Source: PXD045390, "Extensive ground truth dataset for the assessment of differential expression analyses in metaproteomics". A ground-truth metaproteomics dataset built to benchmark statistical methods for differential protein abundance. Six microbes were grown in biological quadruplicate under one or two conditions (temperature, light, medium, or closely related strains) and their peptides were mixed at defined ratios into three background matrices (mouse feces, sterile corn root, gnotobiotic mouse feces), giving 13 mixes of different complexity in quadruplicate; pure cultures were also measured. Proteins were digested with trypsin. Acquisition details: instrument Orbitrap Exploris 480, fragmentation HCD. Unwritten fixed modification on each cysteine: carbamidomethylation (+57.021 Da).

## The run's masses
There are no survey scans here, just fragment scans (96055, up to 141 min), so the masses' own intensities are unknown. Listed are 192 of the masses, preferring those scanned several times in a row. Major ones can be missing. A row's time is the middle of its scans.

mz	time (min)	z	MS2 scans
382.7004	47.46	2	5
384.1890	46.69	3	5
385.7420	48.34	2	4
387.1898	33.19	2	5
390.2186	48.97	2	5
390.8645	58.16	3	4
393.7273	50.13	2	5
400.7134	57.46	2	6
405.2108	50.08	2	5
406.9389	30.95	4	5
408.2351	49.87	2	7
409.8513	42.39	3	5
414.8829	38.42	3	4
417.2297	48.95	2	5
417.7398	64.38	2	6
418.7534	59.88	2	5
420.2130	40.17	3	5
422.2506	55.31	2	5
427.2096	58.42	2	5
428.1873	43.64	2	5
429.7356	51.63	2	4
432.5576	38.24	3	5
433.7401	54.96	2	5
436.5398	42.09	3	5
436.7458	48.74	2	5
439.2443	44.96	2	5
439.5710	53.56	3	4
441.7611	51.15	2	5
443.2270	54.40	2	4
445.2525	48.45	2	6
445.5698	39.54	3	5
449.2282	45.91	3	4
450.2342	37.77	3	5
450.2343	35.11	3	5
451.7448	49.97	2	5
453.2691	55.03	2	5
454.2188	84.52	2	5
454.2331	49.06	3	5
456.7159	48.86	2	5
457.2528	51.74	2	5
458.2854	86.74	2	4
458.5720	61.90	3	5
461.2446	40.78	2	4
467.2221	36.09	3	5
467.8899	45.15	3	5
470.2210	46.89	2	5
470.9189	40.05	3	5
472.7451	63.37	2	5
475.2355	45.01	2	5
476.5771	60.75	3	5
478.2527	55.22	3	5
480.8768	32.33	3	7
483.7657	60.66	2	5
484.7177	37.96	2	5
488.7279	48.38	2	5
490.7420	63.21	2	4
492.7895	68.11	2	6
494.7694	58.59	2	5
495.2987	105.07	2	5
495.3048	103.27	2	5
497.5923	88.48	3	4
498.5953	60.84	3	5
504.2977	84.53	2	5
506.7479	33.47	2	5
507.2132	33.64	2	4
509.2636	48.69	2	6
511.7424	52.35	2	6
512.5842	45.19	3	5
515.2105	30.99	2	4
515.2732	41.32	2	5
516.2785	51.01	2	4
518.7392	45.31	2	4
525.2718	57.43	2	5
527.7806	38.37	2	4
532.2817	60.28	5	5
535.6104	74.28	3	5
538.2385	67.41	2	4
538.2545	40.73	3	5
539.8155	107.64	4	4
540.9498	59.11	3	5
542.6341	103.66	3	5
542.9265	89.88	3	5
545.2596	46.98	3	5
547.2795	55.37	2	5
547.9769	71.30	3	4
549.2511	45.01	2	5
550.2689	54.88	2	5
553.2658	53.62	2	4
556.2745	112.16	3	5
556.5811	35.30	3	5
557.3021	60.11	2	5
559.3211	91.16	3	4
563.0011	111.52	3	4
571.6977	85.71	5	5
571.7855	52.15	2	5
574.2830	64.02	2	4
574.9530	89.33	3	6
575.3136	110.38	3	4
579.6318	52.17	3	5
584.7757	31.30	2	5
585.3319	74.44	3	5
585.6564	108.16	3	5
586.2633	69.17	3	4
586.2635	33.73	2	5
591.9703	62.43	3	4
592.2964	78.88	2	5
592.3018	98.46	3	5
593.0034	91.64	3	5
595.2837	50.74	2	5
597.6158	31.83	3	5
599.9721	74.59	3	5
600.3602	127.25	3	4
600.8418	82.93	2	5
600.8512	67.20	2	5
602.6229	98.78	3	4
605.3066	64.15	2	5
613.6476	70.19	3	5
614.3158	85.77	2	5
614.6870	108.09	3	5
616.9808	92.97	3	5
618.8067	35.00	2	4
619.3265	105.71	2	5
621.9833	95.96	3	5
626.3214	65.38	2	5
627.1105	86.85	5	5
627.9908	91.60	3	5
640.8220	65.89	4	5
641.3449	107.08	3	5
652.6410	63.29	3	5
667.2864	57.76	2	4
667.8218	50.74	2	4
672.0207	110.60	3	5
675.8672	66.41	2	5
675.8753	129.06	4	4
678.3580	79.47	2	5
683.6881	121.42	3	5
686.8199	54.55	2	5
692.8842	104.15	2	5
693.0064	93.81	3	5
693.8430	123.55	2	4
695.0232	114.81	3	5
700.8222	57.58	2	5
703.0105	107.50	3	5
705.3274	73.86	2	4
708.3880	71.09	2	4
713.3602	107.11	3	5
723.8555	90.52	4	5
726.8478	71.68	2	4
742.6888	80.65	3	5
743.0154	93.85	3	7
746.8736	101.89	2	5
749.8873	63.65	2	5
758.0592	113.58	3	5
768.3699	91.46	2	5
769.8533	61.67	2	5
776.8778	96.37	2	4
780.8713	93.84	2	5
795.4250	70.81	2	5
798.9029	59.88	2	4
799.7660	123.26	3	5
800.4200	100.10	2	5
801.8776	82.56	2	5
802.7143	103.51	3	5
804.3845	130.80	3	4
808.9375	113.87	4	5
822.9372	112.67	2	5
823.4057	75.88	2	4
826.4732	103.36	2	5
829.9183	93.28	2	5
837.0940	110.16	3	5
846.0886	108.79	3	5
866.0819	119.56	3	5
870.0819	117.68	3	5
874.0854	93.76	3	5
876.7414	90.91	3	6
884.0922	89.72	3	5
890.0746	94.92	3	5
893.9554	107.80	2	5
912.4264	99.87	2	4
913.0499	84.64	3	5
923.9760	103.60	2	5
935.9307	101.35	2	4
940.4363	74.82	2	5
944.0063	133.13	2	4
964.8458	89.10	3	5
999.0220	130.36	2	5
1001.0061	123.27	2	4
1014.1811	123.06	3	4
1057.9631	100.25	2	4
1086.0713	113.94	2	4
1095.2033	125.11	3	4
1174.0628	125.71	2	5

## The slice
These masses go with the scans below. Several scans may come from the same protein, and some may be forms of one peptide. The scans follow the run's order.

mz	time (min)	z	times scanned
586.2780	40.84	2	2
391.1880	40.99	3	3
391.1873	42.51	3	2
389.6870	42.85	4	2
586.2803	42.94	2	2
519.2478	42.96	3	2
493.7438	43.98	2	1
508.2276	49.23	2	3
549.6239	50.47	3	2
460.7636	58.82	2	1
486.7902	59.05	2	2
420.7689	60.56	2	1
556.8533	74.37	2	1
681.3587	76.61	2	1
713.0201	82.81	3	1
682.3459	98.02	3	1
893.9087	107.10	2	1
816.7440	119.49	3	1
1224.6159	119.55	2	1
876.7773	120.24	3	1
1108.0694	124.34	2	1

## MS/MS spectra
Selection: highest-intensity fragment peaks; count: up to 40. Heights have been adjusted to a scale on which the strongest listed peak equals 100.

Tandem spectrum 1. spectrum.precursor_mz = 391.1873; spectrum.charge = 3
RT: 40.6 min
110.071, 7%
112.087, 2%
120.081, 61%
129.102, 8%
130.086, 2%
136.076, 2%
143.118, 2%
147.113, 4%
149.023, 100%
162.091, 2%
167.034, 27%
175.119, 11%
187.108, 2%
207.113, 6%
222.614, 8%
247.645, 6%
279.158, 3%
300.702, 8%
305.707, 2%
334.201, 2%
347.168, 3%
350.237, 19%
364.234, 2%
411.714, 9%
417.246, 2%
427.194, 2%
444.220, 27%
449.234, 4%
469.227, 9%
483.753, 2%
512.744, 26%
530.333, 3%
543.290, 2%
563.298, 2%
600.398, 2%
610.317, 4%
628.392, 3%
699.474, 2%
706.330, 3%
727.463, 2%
Ions assigned: 120.081 = imm F, 512.744 = y8^2, 175.119 = y1, 411.714 = y6^2, 469.227 = y7^2, 247.645 = y3^2, 207.113 = a2, 706.330 = y5-NH3, 136.076 = imm Y, 112.087 = imm R-NH3
Assignment: FSDVNDYRR
Conf.: 0.99
Probable co-eluting peptide: FRKPVVPGDR (3+), giving 347.168 = y3, 444.220 = y4, 543.290 = y5, 628.392 = b5, 727.463 = b6

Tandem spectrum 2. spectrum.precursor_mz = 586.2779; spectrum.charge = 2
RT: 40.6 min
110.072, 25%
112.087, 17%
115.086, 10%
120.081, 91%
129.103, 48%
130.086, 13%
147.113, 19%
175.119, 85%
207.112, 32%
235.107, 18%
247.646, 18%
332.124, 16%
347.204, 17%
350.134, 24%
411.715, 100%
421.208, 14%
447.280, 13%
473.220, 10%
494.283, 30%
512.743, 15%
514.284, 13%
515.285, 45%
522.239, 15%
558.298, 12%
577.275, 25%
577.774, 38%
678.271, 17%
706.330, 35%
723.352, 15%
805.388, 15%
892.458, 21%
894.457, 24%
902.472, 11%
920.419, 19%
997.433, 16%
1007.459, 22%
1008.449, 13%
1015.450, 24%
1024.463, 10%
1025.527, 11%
Same neutral mass as scan 1, in a different charge state and at about the same time. Recurring here: that scan's y1, y6^2 and y8^2.
Ions assigned: 411.715 = y6^2, 120.081 = imm F, 175.119 = y1, 706.330 = y5-NH3, 207.112 = a2, 494.283 = y3, 577.275 = precursor-H2O^2, 350.134 = b3, 1007.459 = y8-NH3, 920.419 = y7-NH3, 235.107 = b2, 678.271 = b6, 112.087 = imm R-NH3, 997.433 = b8, 332.124 = b3-H2O, 723.352 = y5, 512.743 = y8^2, 805.388 = y6-NH3
Assignment: FSDVNDYRR
Conf.: 0.99

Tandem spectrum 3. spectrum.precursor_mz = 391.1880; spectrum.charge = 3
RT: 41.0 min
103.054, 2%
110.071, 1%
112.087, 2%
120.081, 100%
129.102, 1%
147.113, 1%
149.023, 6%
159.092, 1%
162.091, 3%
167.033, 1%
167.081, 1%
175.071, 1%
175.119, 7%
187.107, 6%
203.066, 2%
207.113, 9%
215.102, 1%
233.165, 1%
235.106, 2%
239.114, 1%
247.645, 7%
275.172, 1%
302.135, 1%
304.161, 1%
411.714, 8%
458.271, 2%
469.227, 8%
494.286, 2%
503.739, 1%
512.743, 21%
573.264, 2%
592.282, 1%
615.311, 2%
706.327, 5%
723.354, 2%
The same neutral mass as scan 2, at another charge and at about the same time. Recurring here: scan 2's b2, y1, y3, y5, y6^2 and y8^2.
Ions assigned: 120.081 = imm F, 512.743 = y8^2, 207.113 = a2, 411.714 = y6^2, 469.227 = y7^2, 247.645 = y3^2, 175.119 = y1, 187.107 = int. DV-CO, 706.327 = y5-NH3, 203.066 = int. SD, 235.106 = b2, 112.087 = imm R-NH3, 494.286 = y3, 723.354 = y5, 302.135 = int. SDV, 215.102 = int. DV, 592.282 = y4-NH3, 175.071 = int. SD-CO, 503.739 = y8-H2O^2
Assignment: FSDVNDYRR
Conf.: 0.99

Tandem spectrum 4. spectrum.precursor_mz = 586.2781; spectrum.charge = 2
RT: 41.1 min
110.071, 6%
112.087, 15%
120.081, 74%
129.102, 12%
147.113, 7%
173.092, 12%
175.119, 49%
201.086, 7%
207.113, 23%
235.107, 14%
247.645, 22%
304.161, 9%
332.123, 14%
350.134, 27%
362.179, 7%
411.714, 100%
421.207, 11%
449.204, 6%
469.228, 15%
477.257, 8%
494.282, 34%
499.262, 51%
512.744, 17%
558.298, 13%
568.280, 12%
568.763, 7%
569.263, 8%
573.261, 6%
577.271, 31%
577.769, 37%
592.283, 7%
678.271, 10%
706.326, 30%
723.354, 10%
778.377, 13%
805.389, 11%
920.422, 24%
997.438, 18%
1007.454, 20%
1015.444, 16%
The same precursor as scan 2 and at about the same time. Recurring here: that scan's b3, b6, b8, y1, y3, y5, y6^2 and y8^2.
Ions assigned: 411.714 = y6^2, 120.081 = imm F, 175.119 = y1, 577.769 = precursor-NH3^2, 494.282 = y3, 577.271 = precursor-H2O^2, 706.326 = y5-NH3, 350.134 = b3, 920.422 = y7-NH3, 207.113 = a2, 1007.454 = y8-NH3, 997.438 = b8, 512.744 = y8^2, 112.087 = imm R-NH3, 469.228 = y7^2, 235.107 = b2, 332.123 = b3-H2O, 421.207 = a4, 805.389 = y6-NH3, 723.354 = y5, 678.271 = b6, 477.257 = y3-NH3, 592.283 = y4-NH3, 362.179 = y5^2, 449.204 = b4
Assignment: FSDVNDYRR
Conf.: 0.99

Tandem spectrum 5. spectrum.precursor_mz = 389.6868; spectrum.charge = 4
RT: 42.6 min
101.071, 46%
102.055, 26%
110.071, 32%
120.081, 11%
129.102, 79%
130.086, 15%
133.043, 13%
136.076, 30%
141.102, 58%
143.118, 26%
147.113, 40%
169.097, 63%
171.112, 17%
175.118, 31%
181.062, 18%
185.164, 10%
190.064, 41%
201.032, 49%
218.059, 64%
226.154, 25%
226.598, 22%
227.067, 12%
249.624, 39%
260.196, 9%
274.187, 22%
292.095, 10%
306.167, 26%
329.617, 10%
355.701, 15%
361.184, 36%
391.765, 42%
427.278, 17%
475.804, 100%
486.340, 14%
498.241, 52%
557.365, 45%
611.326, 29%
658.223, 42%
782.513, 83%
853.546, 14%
Ions assigned: 498.241 = y4, 658.223 = b5-H2O, 249.624 = y4^2, 361.184 = y3, 110.071 = imm H, 175.118 = y1, 611.326 = y5, 102.055 = a1, 306.167 = y5^2, 355.701 = y6^2, 133.043 = imm C(cam), 227.067 = b2-H2O, 329.617 = b5-H2O^2
Assignment: EDCRDVAVLHGER
Conf.: 0.90

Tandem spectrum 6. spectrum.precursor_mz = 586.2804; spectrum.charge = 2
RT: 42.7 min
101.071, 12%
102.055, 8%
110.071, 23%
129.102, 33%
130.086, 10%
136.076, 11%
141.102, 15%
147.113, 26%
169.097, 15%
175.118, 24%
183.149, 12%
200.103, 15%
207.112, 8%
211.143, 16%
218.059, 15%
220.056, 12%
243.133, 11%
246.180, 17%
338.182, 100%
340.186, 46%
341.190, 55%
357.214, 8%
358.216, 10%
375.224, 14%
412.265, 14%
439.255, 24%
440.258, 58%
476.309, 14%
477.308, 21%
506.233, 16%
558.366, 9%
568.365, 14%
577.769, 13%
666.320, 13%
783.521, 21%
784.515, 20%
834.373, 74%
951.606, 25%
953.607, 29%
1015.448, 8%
Ions assigned: 338.182 = y2, 834.373 = b7, 175.118 = y1, 506.233 = b4, 577.769 = precursor-NH3^2, 666.320 = y5, 136.076 = imm Y, 1015.448 = y8
Assignment: RFSDVNDYR
Conf.: 0.65

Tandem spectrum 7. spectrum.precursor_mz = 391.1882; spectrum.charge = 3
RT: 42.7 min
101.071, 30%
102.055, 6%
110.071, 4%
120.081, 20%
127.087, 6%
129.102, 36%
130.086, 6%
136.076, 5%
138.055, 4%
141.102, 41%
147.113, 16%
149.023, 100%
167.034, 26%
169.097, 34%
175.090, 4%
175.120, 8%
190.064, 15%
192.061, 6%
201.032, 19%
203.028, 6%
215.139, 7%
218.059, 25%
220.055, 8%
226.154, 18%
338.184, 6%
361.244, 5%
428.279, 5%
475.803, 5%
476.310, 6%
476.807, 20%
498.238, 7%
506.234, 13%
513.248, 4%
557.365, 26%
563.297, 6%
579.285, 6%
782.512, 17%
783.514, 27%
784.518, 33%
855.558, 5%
Ions assigned: 120.081 = imm F, 506.234 = b4, 175.120 = y1, 338.184 = y2, 136.076 = imm Y
Assignment: RFSDVNDYR
Conf.: 0.60
Not ruled out: PKAPDGEESNK, 0.05
More than one peptide fits the precursor and some of the fragments.

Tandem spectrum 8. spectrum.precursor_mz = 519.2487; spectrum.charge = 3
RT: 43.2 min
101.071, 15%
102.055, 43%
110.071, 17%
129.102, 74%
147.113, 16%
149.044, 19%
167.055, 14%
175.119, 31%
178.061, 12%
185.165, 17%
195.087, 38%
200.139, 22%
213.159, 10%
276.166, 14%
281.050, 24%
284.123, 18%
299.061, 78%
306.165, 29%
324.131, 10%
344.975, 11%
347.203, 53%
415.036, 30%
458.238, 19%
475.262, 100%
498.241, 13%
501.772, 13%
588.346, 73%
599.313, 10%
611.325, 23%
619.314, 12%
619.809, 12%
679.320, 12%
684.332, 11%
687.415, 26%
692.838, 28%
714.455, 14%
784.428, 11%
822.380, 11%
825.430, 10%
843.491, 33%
Same neutral mass as scan 5, in a different charge state. Shared peaks include scan 5's y1, y4, y5 and y5^2.
Ions assigned: 102.055 = a1, 175.119 = y1, 306.165 = y5^2, 611.325 = y5, 110.071 = imm H, 498.241 = y4
Assignment: EDCRDVAVLHGER
Conf.: 0.90
Probable co-eluting peptide: AKAEAQGKPADSTEVLQATR (4+), giving 200.139 = b2, 276.166 = y2, 347.203 = y3, 475.262 = y4, 588.346 = y5, 599.313 = b6, 687.415 = y6, 784.428 = b8

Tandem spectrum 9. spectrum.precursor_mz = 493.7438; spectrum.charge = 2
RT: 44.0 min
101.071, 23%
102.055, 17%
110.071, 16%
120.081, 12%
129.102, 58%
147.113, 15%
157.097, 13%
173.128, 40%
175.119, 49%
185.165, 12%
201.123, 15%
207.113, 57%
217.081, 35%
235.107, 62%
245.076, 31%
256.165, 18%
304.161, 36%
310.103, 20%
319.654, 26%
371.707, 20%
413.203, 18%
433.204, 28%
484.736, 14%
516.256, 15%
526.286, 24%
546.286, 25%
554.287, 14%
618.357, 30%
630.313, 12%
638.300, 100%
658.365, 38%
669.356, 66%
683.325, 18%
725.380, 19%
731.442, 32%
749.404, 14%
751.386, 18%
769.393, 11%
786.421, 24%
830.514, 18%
Ions assigned: no assignments
Assignment: unknown

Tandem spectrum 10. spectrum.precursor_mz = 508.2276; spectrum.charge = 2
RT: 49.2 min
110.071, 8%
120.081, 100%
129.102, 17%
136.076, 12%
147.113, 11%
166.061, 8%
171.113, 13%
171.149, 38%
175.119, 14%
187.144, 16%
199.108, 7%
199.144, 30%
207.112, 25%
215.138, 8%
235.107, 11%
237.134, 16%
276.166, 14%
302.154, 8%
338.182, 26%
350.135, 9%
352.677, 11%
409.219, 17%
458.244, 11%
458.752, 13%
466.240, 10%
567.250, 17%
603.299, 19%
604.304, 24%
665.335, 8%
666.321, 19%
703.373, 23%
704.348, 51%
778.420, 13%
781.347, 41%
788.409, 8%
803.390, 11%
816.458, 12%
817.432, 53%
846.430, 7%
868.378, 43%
Relative to scan 2, this peptide measures about 156.10 Da lighter. Recurring here: that scan's b2, b3 and y1. Moved by the same mass: scan 2's y3 to 338.182 (y2 here), y5 to 567.250 (y4 here).
Ions assigned: 120.081 = imm F, 868.378 = y7, 781.347 = y6, 338.182 = y2, 207.112 = a2, 666.321 = y5, 567.250 = y4, 175.119 = y1, 136.076 = imm Y, 235.107 = b2, 350.135 = b3
Assignment: FSDVNDYR
Conf.: 0.99

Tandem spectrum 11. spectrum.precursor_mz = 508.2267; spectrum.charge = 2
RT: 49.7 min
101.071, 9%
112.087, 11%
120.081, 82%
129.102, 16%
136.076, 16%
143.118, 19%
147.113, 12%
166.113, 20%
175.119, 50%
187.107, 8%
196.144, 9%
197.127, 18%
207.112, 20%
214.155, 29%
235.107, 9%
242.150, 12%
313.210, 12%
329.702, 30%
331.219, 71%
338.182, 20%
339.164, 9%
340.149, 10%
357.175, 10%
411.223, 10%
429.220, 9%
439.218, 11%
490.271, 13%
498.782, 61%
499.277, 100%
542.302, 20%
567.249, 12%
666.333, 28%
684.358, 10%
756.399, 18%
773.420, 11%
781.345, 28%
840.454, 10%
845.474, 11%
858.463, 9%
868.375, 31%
The same precursor as scan 10 and at about the same time. Shared peaks include that scan's b2, y1, y2, y4, y6 and y7.
Ions assigned: 120.081 = imm F, 175.119 = y1, 868.375 = y7, 781.345 = y6, 207.112 = a2, 338.182 = y2, 136.076 = imm Y, 567.249 = y4, 112.087 = imm R-NH3, 235.107 = b2
Assignment: FSDVNDYR
Conf.: 0.99
Probable co-eluting peptide: QLDVLDRR (2+), giving 242.150 = b2, 331.219 = y2, 357.175 = b3, 684.358 = b6, 773.420 = y6, 840.454 = b7

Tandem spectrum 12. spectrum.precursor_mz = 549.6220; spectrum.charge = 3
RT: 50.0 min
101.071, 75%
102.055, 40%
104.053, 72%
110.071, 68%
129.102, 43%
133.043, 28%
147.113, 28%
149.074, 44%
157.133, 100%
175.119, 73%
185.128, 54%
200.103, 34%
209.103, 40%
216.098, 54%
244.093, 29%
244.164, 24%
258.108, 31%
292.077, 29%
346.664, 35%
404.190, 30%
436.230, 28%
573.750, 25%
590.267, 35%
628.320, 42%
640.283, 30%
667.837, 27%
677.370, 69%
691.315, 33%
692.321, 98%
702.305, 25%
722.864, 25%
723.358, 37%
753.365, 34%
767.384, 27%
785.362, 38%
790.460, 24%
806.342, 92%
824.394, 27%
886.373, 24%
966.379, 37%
Ions assigned: 157.133 = a2, 101.071 = imm Q, 677.370 = y5, 185.128 = b2, 129.102 = y1-H2O, 723.358 = y13-NH3^2, 258.108 = int. AAD, 147.113 = y1, 767.384 = y14^2, 667.837 = y12^2, 722.864 = y13-H2O^2, 244.164 = y2, 790.460 = y6
Assignment: IAQAADADTIYNRPK
Conf.: 0.99

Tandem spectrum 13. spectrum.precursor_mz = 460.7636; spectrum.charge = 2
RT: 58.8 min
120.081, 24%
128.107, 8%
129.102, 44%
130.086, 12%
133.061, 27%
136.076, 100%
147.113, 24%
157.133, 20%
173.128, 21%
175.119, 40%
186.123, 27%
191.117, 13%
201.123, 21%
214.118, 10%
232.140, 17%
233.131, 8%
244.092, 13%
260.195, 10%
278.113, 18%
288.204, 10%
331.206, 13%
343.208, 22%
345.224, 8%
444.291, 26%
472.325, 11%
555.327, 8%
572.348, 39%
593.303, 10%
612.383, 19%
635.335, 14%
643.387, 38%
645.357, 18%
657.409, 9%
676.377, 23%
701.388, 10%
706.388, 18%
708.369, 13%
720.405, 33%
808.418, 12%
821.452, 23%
Ions assigned: 129.102 = y1-H2O, 720.405 = y6, 120.081 = imm F, 147.113 = y1, 821.452 = y7, 173.128 = a2, 201.123 = b2, 130.086 = y1-NH3, 260.195 = y2
Assignment: VTAQNFLK
Conf.: 0.65

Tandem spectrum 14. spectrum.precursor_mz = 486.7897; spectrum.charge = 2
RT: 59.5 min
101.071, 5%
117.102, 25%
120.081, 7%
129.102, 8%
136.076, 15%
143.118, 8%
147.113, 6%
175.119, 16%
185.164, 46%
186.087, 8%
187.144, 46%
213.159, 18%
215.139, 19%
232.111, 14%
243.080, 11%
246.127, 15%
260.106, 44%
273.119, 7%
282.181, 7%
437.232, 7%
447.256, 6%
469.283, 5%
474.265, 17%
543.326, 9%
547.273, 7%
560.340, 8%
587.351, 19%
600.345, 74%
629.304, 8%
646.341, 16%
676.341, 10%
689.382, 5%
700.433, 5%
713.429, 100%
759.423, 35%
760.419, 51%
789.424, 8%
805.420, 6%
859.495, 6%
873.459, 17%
Ions assigned: 760.419 = y8, 185.164 = a2, 213.159 = b2, 129.102 = y1-H2O, 560.340 = y6, 859.495 = y9, 447.256 = y5, 147.113 = y1, 689.382 = y7
Assignment: LVAEIGGVSK
Conf.: 0.99

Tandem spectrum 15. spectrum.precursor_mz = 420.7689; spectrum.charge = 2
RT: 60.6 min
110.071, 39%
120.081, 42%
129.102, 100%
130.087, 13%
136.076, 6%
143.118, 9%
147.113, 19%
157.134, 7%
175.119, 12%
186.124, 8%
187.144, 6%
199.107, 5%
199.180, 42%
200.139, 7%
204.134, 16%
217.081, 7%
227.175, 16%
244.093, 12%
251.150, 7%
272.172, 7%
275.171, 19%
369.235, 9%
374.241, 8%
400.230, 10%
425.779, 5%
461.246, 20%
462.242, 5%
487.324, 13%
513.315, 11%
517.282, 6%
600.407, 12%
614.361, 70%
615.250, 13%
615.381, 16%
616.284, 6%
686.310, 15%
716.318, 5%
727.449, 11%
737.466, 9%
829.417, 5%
Ions assigned: 614.361 = y5, 199.180 = a2, 227.175 = b2, 175.119 = y1, 727.449 = y6, 513.315 = y4, 400.230 = y3, 272.172 = y2
Assignment: LLTIQPR
Conf.: 0.98
Probable co-eluting peptide: IAKDQASDIHILVAGK (4+), giving 147.113 = y1, 204.134 = y2, 275.171 = y3, 374.241 = y4, 487.324 = y5, 600.407 = y6, 737.466 = y7

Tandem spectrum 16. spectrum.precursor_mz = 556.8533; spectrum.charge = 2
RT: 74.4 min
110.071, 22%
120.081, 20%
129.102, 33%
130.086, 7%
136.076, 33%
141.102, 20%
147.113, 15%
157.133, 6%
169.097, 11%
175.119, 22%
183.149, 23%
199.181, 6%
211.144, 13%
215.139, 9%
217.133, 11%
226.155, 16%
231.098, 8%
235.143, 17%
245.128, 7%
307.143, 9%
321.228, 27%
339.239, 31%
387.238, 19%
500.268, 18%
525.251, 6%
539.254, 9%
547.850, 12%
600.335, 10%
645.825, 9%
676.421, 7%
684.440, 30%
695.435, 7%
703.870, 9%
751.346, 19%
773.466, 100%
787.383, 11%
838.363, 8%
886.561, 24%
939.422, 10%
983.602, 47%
Ions assigned: 773.466 = y7, 983.602 = y9, 339.239 = b3, 321.228 = b3-H2O, 183.149 = int. PL-CO, 175.119 = y1, 120.081 = imm F, 387.238 = y7^2, 226.155 = b2, 211.144 = int. PL, 676.421 = y6
Assignment: KPLPGFILAR as its M+1 isotope
Conf.: 0.99

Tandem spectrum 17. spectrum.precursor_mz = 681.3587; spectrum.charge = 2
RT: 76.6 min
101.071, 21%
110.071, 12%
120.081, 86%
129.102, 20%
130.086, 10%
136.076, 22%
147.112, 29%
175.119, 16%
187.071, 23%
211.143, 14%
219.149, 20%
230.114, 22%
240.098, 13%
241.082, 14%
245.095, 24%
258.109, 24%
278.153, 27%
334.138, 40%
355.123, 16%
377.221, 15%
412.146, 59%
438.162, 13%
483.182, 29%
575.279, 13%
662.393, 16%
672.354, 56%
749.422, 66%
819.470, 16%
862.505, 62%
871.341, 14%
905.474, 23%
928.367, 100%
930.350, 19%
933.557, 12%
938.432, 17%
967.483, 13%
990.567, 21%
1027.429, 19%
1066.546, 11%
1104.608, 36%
Ions assigned: 749.422 = y7, 862.505 = y8, 412.146 = b4-NH3, 672.354 = precursor-H2O^2, 1104.608 = y11, 483.182 = b5-NH3, 147.112 = y1, 278.153 = y2, 258.109 = b2, 230.114 = a2, 101.071 = a1, 990.567 = y10, 129.102 = y1-H2O, 662.393 = y6, 355.123 = b3-NH3, 377.221 = y3, 241.082 = b2-NH3, 240.098 = b2-H2O, 967.483 = b10-H2O, 1066.546 = b11-H2O, 130.086 = y1-NH3
Assignment: QENGALSTALVMK
Conf.: 0.99

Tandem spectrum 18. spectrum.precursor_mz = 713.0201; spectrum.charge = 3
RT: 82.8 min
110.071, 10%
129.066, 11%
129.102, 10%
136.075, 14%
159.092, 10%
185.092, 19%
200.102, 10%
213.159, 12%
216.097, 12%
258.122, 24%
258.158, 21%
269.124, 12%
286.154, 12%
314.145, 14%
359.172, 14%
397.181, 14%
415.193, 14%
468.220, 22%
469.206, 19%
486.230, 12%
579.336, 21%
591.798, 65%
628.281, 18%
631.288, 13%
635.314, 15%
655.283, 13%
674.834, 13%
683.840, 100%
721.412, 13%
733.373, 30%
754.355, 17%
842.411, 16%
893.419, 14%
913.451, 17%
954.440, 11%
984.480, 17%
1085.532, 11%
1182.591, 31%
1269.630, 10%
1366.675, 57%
Ions assigned: no assignments
Assignment: not identified

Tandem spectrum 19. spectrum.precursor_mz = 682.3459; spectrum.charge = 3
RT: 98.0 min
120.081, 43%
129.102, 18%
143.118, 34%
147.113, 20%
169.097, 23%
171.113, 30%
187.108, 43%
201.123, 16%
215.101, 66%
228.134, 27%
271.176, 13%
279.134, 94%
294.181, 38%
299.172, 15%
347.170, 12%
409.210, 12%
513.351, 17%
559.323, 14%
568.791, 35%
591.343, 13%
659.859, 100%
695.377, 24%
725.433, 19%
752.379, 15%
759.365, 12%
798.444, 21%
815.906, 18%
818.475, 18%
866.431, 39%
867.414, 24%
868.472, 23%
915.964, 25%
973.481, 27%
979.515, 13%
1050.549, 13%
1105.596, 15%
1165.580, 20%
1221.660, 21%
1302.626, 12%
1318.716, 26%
Ions assigned: 215.101 = b2, 120.081 = imm F, 187.108 = a2, 866.431 = y16^2, 294.181 = y2, 973.481 = y18^2, 915.964 = y17^2, 867.414 = b17-H2O^2, 1165.580 = y11, 147.113 = y1, 129.102 = y1-H2O, 815.906 = y15^2, 201.123 = int. VT, 752.379 = y6, 979.515 = y9, 1050.549 = y10, 409.210 = y3, 759.365 = y14^2, 1302.626 = y12
Assignment: VDVTLNTHDAGGLTELDFK
Conf.: 0.99
Probable co-eluting peptide: VAGAFLVAPPDVANPDIRPK (3+), giving 171.113 = b2, 228.134 = b3, 299.172 = b4, 513.351 = y4, 559.323 = b6, 725.433 = y6, 1221.660 = y11, 1318.716 = y12

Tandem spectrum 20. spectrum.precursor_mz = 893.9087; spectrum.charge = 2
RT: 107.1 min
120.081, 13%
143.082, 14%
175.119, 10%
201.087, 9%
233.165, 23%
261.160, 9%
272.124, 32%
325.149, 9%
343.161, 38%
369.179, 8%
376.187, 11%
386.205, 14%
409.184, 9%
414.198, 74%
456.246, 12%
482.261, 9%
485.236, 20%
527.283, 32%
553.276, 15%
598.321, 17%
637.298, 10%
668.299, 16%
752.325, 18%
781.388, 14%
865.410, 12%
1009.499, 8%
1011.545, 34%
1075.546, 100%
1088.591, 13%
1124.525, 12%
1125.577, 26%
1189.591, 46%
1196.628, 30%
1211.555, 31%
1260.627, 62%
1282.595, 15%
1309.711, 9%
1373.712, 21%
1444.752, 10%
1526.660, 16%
Ions assigned: 1211.555 = y10, 233.165 = a2, 668.299 = y5, 1526.660 = y13, 1282.595 = y11, 553.276 = y4, 781.388 = y6, 120.081 = imm F, 1124.525 = y9, 376.187 = b3, 175.119 = y1, 261.160 = b2, 1009.499 = y8
Assignment: LFDEASDDLLDSYQR
Conf.: 0.99
Probable co-eluting peptide: AAEAAIANPLLDDISM(+15.99)R (2+), giving 143.082 = b2, 272.124 = b3, 343.161 = b4, 409.184 = y3, 414.198 = b5, 527.283 = b6, 598.321 = b7, 637.298 = y5, 752.325 = y6, 865.410 = y7, 1075.546 = y9, 1189.591 = y10, 1260.627 = y11, 1373.712 = y12, 1444.752 = y13

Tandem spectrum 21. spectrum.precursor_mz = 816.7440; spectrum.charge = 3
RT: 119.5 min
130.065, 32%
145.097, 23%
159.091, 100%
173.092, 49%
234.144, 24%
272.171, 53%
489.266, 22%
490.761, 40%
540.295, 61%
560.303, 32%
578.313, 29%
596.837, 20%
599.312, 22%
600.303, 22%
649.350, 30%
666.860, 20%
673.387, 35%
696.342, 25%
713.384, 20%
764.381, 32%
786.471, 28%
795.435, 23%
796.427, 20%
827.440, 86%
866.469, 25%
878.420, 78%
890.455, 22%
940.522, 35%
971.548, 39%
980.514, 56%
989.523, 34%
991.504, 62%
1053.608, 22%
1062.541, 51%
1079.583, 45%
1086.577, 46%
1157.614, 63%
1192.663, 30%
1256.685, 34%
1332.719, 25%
Ions assigned: 159.091 = imm W, 878.420 = y9, 991.504 = y10, 1062.541 = y11, 173.092 = b2, 764.381 = y8, 560.303 = y6-H2O, 649.350 = y7, 578.313 = y6, 234.144 = y2, 145.097 = a2, 600.303 = b6, 713.384 = b7
Assignment: TAVEAQLTELSGWALNDAGSSISK
Conf.: 0.90
Probable co-eluting peptide: IRDVDPVANVLVADGGAILADVQK (3+), giving 489.266 = y4, 599.312 = b5, 673.387 = y6, 786.471 = y7, 795.435 = b7, 866.469 = b8, 971.548 = y10, 980.514 = b9, 1079.583 = b10, 1086.577 = y11, 1157.614 = y12, 1192.663 = b11, 1256.685 = y13

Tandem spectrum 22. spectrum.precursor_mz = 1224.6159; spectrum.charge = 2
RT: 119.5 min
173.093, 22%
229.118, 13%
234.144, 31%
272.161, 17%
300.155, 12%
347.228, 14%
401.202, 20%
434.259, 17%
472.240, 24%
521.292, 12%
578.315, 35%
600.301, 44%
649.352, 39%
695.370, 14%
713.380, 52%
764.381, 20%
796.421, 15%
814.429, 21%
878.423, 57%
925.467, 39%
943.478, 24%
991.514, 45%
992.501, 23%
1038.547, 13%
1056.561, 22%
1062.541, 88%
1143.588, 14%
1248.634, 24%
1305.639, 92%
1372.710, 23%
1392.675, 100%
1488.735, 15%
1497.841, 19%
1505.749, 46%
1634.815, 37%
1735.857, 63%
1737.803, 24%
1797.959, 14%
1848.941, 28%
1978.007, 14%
Same neutral mass as scan 21, at another charge and at about the same time. The peaks in common include scan 21's b7, y2, y6, y7, y8, y9, y10 and y11.
Ions assigned: 1392.675 = y14, 1305.639 = y13, 1062.541 = y11, 1735.857 = y17, 878.423 = y9, 713.380 = b7, 1505.749 = y15, 991.514 = y10, 600.301 = b6, 649.352 = y7, 925.467 = b9-H2O, 1634.815 = y16, 578.315 = y6, 234.144 = y2, 1848.941 = y18, 1248.634 = y12, 472.240 = b5, 943.478 = b9, 1056.561 = b10, 173.093 = b2, 814.429 = b8, 764.381 = y8, 401.202 = b4, 272.161 = b3, 434.259 = y4, 1488.735 = y15-NH3, 796.421 = b8-H2O, 695.370 = b7-H2O, 1143.588 = b11, 347.228 = y3, 1038.547 = b10-H2O, 229.118 = int. VE, 521.292 = y5, 300.155 = int. AVE
Assignment: TAVEAQLTELSGWALNDAGSSISK
Conf.: 0.99

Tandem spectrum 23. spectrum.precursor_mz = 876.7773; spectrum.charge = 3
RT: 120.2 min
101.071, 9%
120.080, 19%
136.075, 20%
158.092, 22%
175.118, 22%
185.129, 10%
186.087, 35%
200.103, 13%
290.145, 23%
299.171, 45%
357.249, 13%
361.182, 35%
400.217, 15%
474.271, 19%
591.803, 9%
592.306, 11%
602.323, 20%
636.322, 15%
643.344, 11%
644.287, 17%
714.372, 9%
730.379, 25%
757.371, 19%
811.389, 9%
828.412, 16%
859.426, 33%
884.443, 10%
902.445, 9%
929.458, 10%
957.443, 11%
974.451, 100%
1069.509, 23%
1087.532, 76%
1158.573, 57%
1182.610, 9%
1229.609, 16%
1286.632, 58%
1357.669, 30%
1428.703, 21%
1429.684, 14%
Ions assigned: 974.451 = y8, 1087.532 = b11, 1286.632 = y12, 1158.573 = y10, 299.171 = b3, 361.182 = y3, 186.087 = b2, 859.426 = y7, 1357.669 = y13, 730.379 = y6, 290.145 = y2, 1069.509 = b11-H2O, 175.118 = y1, 158.092 = a2, 1428.703 = y14, 602.323 = y5, 474.271 = y4, 757.371 = b7, 644.287 = b6, 828.412 = b8, 1229.609 = y11, 400.217 = b4, 200.103 = int. AAG, 929.458 = b9, 185.129 = int. AL, 101.071 = imm Q
Assignment: NALTDEIATGTLAAGAALDEQQLADR
Conf.: 0.99

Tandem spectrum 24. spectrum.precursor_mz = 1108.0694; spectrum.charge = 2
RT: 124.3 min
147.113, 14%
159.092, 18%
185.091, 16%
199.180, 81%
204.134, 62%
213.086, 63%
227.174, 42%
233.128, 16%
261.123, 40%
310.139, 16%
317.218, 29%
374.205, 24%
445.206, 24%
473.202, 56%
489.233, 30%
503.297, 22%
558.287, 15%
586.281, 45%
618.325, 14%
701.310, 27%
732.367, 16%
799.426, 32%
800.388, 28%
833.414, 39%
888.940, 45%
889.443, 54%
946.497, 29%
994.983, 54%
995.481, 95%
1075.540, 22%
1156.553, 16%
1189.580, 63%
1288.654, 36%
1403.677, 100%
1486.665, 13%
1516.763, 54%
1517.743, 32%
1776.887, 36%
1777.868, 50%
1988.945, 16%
Ions assigned: 1403.677 = y12, 995.481 = y17^2 isotope, 199.180 = a2, 1189.580 = y10, 213.086 = int. PD, 204.134 = y2, 473.202 = int. PDPY, 994.983 = y17^2, 1516.763 = y13, 889.443 = y15^2 isotope, 888.940 = y15^2, 227.174 = b2, 261.123 = int. PY, 833.414 = y7, 1776.887 = y15, 1288.654 = y11, 489.233 = int. DPYI, 317.218 = y3, 946.497 = y8, 701.310 = int. PDPYID, 374.205 = int. PYI, 1075.540 = y9, 503.297 = y4, 159.092 = imm W, 233.128 = int. PY-CO, 310.139 = int. PDP, 732.367 = y6, 1988.945 = y17, 185.091 = int. PD-CO, 147.113 = y1, 618.325 = y5
Assignment: LIPDPYIDVNEITNDWIGK
Conf.: 0.99

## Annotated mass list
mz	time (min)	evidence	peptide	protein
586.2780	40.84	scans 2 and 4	FSDVNDYRR	Integral membrane protein (Q1MEF8)
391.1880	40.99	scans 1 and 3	FSDVNDYRR	Integral membrane protein (Q1MEF8)
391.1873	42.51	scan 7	RFSDVNDYR (uncertain)	Integral membrane protein (Q1MEF8), if the peptide is right
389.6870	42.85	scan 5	EDCRDVAVLHGER	Acetyltransferase (Q1MMB3)
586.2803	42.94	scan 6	RFSDVNDYR (uncertain)	Integral membrane protein (Q1MEF8), if the peptide is right
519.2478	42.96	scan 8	EDCRDVAVLHGER	Acetyltransferase (Q1MMB3)
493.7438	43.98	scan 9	no label	-
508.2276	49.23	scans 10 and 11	FSDVNDYR	Integral membrane protein (Q1MEF8)
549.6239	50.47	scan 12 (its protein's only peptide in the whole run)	IAQAADADTIYNRPK	ATP-binding component of ABC transporter (Q1M4V8) (rests on one peptide)
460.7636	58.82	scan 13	VTAQNFLK (uncertain)	manB, if the peptide is right
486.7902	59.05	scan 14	LVAEIGGVSK	manB
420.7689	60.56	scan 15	LLTIQPR	manB
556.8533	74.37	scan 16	KPLPGFILAR as its M+1 isotope	Acetyltransferase (Q1MMB3)
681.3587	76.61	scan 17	QENGALSTALVMK	Acetyltransferase (Q1MMB3)
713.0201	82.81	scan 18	no label	-
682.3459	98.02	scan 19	VDVTLNTHDAGGLTELDFK	RL4526 (or a close relative)
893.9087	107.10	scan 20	LFDEASDDLLDSYQR	manB
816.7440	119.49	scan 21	TAVEAQLTELSGWALNDAGSSISK	RL4526
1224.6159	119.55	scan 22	TAVEAQLTELSGWALNDAGSSISK	RL4526
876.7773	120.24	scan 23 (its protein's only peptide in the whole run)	NALTDEIATGTLAAGAALDEQQLADR	GntR family transcriptional regulator (Q1MF71) (rests on one peptide)
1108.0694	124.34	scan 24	LIPDPYIDVNEITNDWIGK	manB

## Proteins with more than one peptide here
- Scans 1, 2, 3, 4, 10 and 11: 2 peptides of Integral membrane protein (RL3181, Q1MEF8, Rhizobium johnstonii). These scans cover residues 65-73 of its 109 residues. Scans 6 and 7 may belong here too.
- Scans 5, 8, 16 and 17: 3 peptides of Acetyltransferase (RL0398, Q1MMB3, Rhizobium johnstonii). These scans cover residues 22-34, 67-76 and 150-162 of its 166 residues.
- Scans 14, 15, 20 and 24: 4 peptides of beta-mannosidase (manB, Q1MM03, Rhizobium johnstonii). These scans cover residues 50-68, 231-240, 280-294 and 643-649 of its 823 residues. Scan 13 may belong here too.
- Scans 19, 21 and 22: 2 peptides of Putative pterin-4-alpha-carbinolamine dehydratase (RL4526, Q1MAM8, Rhizobium johnstonii). These scans cover residues 9-32 and 69-87 of its 101 residues. 1 of the peptides could also come from a close relative.